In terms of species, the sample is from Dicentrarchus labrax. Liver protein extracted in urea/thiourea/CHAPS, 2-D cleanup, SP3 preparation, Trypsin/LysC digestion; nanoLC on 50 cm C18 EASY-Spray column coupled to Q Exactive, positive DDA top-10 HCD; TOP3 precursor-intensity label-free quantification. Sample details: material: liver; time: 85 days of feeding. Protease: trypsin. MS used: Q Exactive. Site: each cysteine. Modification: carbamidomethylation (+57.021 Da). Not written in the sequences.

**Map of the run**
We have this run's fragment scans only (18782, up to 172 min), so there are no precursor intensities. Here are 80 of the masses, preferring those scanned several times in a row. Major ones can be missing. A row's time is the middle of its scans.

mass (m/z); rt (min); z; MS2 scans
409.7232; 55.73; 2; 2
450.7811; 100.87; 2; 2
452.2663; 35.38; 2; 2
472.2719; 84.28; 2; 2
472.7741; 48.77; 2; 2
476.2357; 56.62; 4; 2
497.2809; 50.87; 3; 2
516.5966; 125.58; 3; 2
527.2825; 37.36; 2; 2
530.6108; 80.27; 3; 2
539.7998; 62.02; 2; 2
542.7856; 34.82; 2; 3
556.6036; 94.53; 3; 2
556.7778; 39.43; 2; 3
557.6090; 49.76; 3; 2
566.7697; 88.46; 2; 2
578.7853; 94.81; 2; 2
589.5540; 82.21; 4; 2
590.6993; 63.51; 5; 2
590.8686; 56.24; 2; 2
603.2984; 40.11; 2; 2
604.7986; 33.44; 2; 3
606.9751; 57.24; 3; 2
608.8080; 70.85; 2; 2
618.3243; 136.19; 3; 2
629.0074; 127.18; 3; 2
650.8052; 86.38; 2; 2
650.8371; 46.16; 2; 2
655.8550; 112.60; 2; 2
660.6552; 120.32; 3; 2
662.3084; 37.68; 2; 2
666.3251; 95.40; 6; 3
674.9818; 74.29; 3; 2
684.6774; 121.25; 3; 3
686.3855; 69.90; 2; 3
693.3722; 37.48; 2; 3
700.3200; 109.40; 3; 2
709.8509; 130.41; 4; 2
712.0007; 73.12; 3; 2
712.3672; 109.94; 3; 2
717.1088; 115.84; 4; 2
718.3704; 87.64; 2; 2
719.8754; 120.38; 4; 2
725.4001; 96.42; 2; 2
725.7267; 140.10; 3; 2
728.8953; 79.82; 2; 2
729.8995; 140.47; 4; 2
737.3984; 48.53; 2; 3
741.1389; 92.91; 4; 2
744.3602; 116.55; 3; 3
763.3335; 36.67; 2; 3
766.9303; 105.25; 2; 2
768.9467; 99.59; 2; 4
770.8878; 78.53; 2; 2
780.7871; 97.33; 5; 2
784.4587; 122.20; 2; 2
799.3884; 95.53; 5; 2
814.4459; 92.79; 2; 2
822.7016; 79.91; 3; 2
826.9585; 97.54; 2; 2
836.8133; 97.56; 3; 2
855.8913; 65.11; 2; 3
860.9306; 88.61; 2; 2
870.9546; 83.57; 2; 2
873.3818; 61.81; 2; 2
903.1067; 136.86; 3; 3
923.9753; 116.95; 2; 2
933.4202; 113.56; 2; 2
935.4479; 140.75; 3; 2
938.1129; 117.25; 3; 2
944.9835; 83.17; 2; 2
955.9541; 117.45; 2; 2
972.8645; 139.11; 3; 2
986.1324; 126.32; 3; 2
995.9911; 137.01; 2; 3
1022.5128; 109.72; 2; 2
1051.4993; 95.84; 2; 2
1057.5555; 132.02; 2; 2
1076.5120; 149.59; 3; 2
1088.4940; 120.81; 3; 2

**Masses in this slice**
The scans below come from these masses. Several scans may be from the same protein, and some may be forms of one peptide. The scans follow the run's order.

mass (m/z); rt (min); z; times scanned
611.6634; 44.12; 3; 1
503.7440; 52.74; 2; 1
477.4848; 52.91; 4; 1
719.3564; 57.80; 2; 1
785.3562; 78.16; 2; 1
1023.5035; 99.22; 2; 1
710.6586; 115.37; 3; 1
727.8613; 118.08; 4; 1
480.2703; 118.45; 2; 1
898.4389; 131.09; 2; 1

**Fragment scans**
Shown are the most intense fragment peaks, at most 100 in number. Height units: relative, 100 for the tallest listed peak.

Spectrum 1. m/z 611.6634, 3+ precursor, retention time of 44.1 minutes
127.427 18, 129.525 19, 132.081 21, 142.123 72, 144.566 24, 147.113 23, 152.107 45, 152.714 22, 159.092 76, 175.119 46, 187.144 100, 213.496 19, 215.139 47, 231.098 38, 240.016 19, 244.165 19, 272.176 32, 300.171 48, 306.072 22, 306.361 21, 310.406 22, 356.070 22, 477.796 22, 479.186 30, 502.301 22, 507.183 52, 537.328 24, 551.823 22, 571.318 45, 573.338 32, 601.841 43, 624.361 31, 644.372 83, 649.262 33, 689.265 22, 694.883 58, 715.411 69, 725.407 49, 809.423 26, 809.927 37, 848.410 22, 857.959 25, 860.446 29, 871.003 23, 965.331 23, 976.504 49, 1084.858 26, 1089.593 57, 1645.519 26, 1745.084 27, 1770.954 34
Suggested sequence: LTTEWLLNHTSHRPK
Match probability: 0.99
Lower-ranked matches: none
Fragment ions: 147.113 -> y1; 159.092 -> Imm-W; 187.144 -> a2; 215.139 -> b2; 244.165 -> y2; 537.328 -> y4; 601.841 -> y10^2; 624.361 -> y5; 694.883 -> y11^2; 725.407 -> y6; 809.927 -> y13^2; 860.446 -> y14^2; 976.504 -> y8; 1089.593 -> y9

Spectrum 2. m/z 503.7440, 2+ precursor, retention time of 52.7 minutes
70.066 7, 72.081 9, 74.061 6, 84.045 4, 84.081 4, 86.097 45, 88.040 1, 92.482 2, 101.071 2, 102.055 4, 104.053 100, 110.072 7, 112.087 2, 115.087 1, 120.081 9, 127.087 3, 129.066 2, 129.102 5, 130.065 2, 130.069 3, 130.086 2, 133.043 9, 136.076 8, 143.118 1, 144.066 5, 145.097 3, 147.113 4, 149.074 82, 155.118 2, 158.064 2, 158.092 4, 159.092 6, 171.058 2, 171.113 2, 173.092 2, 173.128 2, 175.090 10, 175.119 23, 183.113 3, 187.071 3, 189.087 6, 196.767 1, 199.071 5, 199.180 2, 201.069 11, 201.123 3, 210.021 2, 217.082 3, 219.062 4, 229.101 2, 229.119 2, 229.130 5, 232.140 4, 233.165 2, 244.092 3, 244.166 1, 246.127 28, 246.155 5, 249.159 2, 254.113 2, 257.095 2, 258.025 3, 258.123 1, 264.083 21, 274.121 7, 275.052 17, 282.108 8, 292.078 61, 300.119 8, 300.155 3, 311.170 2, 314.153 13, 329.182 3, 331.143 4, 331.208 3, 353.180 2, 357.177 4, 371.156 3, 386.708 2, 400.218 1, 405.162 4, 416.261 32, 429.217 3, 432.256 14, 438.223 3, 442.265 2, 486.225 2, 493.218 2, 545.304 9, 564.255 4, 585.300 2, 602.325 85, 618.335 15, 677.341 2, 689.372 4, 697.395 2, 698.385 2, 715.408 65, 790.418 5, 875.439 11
Suggested sequence: MCLGEGLAR
Match probability: 0.99
Lower-ranked matches: none
Fragment ions: 84.045 -> Imm-E-18; 86.097 -> Imm-L/I; 102.055 -> Imm-E; 104.053 -> Imm-M; 112.087 -> Imm-R-17; 133.043 -> Imm-C(cam); 143.118 -> internal LG-28; 158.092 -> y1-17; 171.113 -> internal LG; 175.119 -> y1; 187.071 -> internal GE; 229.130 -> y2-17; 244.092 -> internal GEG; 246.127 -> internal CL-28; 246.155 -> y2; 264.083 -> a2; 274.121 -> internal CL; 292.078 -> b2; 300.155 -> internal LGE; 331.143 -> internal CLG; 357.177 -> internal LGEG; 405.162 -> b3; 416.261 -> y4; 429.217 -> y8-18^2; 438.223 -> y8^2; 545.304 -> y5; 585.300 -> y6-17; 602.325 -> y6; 697.395 -> y7-18; 698.385 -> y7-17; 715.408 -> y7; 875.439 -> y8

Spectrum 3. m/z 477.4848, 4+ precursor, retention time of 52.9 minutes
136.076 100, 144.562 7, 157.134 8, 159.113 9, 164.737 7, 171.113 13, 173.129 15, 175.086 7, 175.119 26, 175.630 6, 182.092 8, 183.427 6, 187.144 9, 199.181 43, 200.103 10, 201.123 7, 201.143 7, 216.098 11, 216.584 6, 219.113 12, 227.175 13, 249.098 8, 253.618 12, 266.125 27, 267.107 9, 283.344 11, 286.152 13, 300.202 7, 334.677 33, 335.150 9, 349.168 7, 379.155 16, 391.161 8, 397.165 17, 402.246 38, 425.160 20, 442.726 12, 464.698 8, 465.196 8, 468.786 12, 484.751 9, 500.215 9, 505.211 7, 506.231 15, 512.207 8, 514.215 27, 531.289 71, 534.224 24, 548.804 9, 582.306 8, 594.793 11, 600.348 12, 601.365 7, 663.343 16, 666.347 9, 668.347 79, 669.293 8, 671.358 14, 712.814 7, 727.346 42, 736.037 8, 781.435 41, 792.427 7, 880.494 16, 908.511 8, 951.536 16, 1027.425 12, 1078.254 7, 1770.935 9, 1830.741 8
Suggested sequence: HQMHYMQAVIHEVQR
Match probability: 0.99
Lower-ranked matches: none
Fragment ions: 136.076 -> Imm-Y; 171.113 -> internal AV; 175.119 -> y1; 200.103 -> internal QA; 249.098 -> b2-17; 266.125 -> b2; 267.107 -> internal HE; 286.152 -> y2-17; 334.677 -> y5^2; 379.155 -> b3-18; 397.165 -> b3; 402.246 -> y3; 505.211 -> b8-18^2; 506.231 -> a4; 514.215 -> b8^2; 531.289 -> y4; 534.224 -> b4; 668.347 -> y5; 781.435 -> y6; 880.494 -> y7; 951.536 -> y8; 1027.425 -> b8

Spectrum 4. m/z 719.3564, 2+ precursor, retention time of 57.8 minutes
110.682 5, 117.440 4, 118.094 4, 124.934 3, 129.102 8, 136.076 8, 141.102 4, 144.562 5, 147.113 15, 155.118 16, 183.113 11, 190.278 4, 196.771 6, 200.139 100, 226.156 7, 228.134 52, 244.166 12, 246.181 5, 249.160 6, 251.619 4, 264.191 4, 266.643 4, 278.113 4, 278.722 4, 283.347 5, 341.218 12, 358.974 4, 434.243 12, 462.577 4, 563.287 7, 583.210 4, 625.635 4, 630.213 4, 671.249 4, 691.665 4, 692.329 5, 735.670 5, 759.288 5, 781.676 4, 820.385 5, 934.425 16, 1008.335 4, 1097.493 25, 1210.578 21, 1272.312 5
Suggested sequence: NIIYNQEEGMVK
Match probability: 0.99
Lower-ranked matches: none
Fragment ions: 129.102 -> y1-18; 136.076 -> Imm-Y; 147.113 -> y1; 200.139 -> a2; 228.134 -> b2; 246.181 -> y2; 278.113 -> internal YN; 341.218 -> b3; 434.243 -> y4; 563.287 -> y5; 692.329 -> y6; 820.385 -> y7; 934.425 -> y8; 1097.493 -> y9; 1210.578 -> y10

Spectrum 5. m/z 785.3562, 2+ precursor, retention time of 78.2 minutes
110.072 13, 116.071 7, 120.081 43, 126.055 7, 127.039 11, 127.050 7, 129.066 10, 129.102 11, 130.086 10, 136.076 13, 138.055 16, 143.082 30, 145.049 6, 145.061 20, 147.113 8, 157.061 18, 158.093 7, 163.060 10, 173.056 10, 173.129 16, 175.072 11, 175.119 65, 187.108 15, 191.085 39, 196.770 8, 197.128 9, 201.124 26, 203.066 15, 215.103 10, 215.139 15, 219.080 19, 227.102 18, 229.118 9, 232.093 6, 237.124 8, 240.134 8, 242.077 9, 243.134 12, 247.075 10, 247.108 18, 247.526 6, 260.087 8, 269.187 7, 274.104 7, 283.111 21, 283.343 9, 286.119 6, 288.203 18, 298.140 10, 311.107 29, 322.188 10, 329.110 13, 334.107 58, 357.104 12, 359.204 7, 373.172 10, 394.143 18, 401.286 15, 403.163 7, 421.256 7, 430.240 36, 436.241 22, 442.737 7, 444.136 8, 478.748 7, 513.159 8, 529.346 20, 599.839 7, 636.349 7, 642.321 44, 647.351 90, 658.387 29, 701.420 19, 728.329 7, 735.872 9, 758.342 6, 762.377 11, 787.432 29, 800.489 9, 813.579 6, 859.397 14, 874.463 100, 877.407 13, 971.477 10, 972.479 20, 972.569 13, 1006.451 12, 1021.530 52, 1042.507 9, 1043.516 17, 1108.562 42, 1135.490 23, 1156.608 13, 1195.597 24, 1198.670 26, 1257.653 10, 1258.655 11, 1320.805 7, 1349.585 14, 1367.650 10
Suggested sequence: SDDGSSFSEEQLIR
Match probability: 0.95
Lower-ranked matches: none
Fragment ions: 120.081 -> Imm-F; 158.093 -> y1-17; 175.072 -> a2; 175.119 -> y1; 203.066 -> b2; 232.093 -> internal GSS; 242.077 -> internal DGS-18; 260.087 -> internal DGS; 288.203 -> y2; 357.104 -> b4-18; 401.286 -> y3; 444.136 -> b5-18; 529.346 -> y4; 658.387 -> y5; 787.432 -> y6; 874.463 -> y7; 1021.530 -> y8; 1108.562 -> y9; 1195.597 -> y10; 1367.650 -> y12
Probably co-isolated: VTGDPEATVGLVAVDK, 2+, precursor 785.92. Ions: 147.113 -> y1; 201.124 -> b2; 373.172 -> b4; 701.420 -> y7; 800.489 -> y8; 972.569 -> y10; 1198.670 -> y12

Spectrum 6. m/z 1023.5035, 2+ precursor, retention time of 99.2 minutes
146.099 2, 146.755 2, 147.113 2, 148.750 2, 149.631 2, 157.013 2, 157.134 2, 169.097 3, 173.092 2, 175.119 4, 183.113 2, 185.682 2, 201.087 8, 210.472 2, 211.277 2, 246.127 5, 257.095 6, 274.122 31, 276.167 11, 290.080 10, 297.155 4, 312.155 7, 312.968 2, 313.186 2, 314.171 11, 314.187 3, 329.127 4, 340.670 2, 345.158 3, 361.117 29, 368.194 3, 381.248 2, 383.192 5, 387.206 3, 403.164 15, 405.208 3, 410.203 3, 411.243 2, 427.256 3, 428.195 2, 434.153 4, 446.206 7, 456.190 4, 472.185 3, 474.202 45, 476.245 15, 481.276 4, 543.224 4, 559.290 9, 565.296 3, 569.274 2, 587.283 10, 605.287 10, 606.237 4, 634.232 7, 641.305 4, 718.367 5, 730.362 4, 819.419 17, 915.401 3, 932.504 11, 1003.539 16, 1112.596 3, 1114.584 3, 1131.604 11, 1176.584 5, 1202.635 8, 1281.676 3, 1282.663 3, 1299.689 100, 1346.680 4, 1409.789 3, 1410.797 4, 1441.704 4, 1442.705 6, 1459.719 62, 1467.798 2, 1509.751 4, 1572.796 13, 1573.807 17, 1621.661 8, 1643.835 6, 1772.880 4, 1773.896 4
Suggested sequence: no peptide assigned

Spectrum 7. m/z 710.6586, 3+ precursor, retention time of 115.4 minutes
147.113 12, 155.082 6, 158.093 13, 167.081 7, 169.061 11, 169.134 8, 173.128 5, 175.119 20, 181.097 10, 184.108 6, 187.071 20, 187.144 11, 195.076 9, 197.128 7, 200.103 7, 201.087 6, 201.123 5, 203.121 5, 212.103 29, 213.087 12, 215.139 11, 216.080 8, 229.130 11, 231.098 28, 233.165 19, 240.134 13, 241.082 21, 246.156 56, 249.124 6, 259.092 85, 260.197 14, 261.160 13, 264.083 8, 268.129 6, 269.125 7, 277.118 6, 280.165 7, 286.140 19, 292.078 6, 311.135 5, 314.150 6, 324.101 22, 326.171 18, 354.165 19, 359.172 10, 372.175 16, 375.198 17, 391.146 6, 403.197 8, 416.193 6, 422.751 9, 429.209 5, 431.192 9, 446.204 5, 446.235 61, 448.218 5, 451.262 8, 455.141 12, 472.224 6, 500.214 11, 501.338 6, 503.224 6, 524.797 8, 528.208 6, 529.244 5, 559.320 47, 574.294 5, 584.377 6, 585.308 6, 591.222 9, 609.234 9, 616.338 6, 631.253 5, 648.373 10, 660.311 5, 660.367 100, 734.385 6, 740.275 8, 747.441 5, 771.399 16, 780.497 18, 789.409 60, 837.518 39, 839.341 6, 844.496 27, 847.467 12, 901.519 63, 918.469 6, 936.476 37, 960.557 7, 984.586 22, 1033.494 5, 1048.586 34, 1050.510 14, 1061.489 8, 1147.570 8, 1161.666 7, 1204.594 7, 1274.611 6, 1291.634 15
Suggested sequence: EGVYCMVSGPNFETIAEAR
Match probability: 0.99
Lower-ranked matches: none
Fragment ions: 155.082 -> internal GP; 158.093 -> y1-17; 169.061 -> b2-18; 175.119 -> y1; 184.108 -> internal PN-28; 187.071 -> b2; 187.144 -> internal TI-28; 197.128 -> internal TI-18; 201.087 -> internal AE; 212.103 -> internal PN; 213.087 -> internal ET-18; 215.139 -> internal TI; 229.130 -> y2-17; 231.098 -> internal ET; 246.156 -> y2; 249.124 -> internal FE-28; 264.083 -> internal CM-28; 268.129 -> b3-18; 269.125 -> internal GPN; 277.118 -> internal FE; 280.165 -> y5^2; 286.140 -> b3; 292.078 -> internal CM; 324.101 -> internal YC; 359.172 -> internal PNF; 375.198 -> y3; 391.146 -> internal CMV; 416.193 -> internal GPNF; 429.209 -> y4-17; 431.192 -> b4-18; 446.235 -> y4; 455.141 -> internal YCM; 559.320 -> y5; 574.294 -> y10^2; 591.222 -> b5-18; 609.234 -> b5; 660.367 -> y6; 740.275 -> b6; 771.399 -> y7-18; 789.409 -> y7; 839.341 -> b7; 918.469 -> y8-18; 936.476 -> y8; 1033.494 -> y9-17; 1147.570 -> y10; 1204.594 -> y11; 1274.611 -> y12-17; 1291.634 -> y12
Probably co-isolated: EEIFGPVM[+15.9949]QILK, 2+, precursor 710.38. Ions: 147.113 -> y1; 259.092 -> b2; 260.197 -> y2; 372.175 -> b3; 501.338 -> y4; 648.373 -> y5; 747.441 -> y6; 844.496 -> y7; 901.519 -> y8; 1048.586 -> y9; 1161.666 -> y10

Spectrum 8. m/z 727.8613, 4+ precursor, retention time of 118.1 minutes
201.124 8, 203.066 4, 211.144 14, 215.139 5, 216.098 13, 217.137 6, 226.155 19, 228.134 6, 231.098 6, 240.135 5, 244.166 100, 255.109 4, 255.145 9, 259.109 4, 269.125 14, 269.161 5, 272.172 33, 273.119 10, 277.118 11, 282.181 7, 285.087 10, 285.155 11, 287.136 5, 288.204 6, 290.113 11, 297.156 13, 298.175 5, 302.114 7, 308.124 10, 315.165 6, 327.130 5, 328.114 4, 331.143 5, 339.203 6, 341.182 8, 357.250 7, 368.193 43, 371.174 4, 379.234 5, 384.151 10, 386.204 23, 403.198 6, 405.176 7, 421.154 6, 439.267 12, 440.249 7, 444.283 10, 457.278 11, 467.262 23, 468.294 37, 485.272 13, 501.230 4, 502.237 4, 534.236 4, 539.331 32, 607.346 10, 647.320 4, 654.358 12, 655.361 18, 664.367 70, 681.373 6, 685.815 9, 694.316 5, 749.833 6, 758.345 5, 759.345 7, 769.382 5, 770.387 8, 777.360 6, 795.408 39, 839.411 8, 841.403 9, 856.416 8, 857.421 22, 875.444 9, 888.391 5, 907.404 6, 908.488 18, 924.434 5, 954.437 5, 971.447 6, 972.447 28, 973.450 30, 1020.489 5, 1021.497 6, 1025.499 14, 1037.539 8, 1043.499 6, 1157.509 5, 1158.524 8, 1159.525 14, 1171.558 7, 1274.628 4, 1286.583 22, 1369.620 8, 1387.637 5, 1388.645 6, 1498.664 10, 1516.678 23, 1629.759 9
Suggested sequence: VANTVPLSVFHCTTQDTELMGYSIPK
Match probability: 0.90
Lower-ranked matches: none
Fragment ions: 226.155 -> y2-18; 244.166 -> y2; 269.125 -> internal ANT-18; 285.155 -> b3; 287.136 -> internal ANT; 290.113 -> internal GYS-18; 297.156 -> internal NTV-18; 298.175 -> internal TVP; 308.124 -> internal GYS; 315.165 -> internal NTV; 357.250 -> y3; 368.193 -> b4-18; 386.204 -> b4; 444.283 -> y4; 457.278 -> a5; 467.262 -> b5-18; 485.272 -> b5; 607.346 -> y5; 664.367 -> y6; 681.373 -> internal PLSVFH; 795.408 -> y7; 908.488 -> y8; 1037.539 -> y9

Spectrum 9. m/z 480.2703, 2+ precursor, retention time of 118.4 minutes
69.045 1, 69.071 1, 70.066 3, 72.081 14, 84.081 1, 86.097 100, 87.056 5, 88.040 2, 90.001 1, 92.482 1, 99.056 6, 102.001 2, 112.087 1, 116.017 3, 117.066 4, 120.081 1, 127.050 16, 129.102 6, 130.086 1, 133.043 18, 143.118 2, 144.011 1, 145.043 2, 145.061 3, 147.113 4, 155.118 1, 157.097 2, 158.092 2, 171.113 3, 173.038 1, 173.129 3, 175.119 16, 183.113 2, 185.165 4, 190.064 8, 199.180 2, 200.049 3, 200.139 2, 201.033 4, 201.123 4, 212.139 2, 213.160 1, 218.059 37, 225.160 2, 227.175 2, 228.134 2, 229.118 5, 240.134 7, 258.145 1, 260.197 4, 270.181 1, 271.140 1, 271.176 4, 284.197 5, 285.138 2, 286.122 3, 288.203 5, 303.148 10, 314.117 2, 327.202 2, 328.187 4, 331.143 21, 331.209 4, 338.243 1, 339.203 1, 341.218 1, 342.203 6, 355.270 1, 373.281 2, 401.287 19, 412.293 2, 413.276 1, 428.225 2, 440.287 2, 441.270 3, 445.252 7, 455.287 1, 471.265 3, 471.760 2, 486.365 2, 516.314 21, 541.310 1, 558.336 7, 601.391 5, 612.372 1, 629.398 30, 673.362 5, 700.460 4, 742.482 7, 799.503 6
Suggested sequence: CGILDILR
Match probability: 0.99
Lower-ranked matches: none
Fragment ions: 86.097 -> Imm-L/I; 88.040 -> Imm-D; 112.087 -> Imm-R-17; 133.043 -> a1; 143.118 -> internal GI-28; 158.092 -> y1-17; 171.113 -> internal GI; 175.119 -> y1; 190.064 -> a2; 199.180 -> internal IL-28; 200.049 -> b2-18; 201.123 -> internal LD-28; 218.059 -> b2; 227.175 -> internal IL; 229.118 -> internal LD; 271.176 -> y2-17; 284.197 -> internal GIL; 288.203 -> y2; 303.148 -> a3; 331.143 -> b3; 342.203 -> internal ILD; 401.287 -> y3; 455.287 -> internal ILDI; 471.265 -> parent-18^2; 471.760 -> parent-17^2; 516.314 -> y4; 612.372 -> y5-17; 629.398 -> y5; 742.482 -> y6; 799.503 -> y7

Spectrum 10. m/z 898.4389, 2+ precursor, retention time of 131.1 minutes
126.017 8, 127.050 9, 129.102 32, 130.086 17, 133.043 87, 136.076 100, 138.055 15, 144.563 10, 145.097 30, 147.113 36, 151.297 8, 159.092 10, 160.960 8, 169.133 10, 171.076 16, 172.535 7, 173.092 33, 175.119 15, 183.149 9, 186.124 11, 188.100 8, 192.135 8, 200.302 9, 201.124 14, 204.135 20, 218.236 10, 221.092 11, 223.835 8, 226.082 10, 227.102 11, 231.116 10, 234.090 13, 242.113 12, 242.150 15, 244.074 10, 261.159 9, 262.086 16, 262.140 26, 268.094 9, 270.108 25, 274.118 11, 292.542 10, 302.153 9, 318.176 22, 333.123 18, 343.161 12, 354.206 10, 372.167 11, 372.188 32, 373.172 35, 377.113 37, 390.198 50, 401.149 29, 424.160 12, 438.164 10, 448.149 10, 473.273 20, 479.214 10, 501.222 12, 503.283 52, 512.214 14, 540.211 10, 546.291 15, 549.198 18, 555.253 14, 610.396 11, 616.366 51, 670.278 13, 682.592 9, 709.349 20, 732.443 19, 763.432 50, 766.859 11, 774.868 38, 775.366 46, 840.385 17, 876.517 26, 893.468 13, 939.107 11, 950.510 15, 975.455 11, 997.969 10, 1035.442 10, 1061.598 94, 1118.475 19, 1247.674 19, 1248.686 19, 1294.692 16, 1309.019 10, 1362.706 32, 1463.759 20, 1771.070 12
Suggested sequence: TACTDWGQLFLIQDK
Match probability: 0.99
Lower-ranked matches: none
Fragment ions: 129.102 -> y1-18; 130.086 -> y1-17; 133.043 -> Imm-C(cam); 145.097 -> a2; 147.113 -> y1; 159.092 -> Imm-W; 173.092 -> b2; 262.140 -> y2; 333.123 -> b3; 372.167 -> internal WGQ; 372.188 -> y3-18; 373.172 -> y3-17; 377.113 -> internal CTD; 390.198 -> y3; 448.149 -> internal ACTD; 503.283 -> y4; 549.198 -> b5; 616.366 -> y5; 763.432 -> y6; 876.517 -> y7; 1061.598 -> y9; 1247.674 -> y10; 1248.686 -> y10 13C; 1362.706 -> y11; 1463.759 -> y12

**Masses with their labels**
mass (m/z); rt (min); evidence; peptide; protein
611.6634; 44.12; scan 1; LTTEWLLNHTSHRPK; pnp4b
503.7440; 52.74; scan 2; MCLGEGLAR; Cytochrome P450 2F2-like (A0A8P4G8B7)
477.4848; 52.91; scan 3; HQMHYMQAVIHEVQR; Cytochrome P450 2F2-like (A0A8P4G8B7)
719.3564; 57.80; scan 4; NIIYNQEEGMVK; ethanolamine kinase (A0A8P4G6S4)
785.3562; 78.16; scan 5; SDDGSSFSEEQLIR; Cytochrome P450 2F2-like (A0A8P4G8B7)
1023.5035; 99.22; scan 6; unknown; -
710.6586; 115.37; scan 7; EGVYCMVSGPNFETIAEAR; pnp4b
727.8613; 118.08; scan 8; VANTVPLSVFHCTTQDTELMGYSIPK; Cytochrome P450 2F2-like (A0A8P4G8B7)
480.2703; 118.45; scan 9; CGILDILR; ethanolamine kinase (A0A8P4G6S4)
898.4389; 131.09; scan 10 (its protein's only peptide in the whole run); TACTDWGQLFLIQDK; slc37a4a (rests on one peptide)

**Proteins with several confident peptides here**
- Scans 1 and 7: 2 peptides of Purine nucleoside phosphorylase (pnp4b, A0A8P4GNP7). These scans cover residues 17-31 and 194-212 of its 295 residues.
- Scans 2, 3, 5 and 8: 4 peptides of Cytochrome P450 2F2-like (LOC127353444, A0A8P4G8B7). These scans cover residues 273-286, 340-380 and 431-439 of its 489 residues.
- Scans 4 and 9: 2 peptides of ethanolamine kinase (LOC127352879, A0A8P4G6S4). These scans cover residues 26-33 and 228-239 of its 398 residues.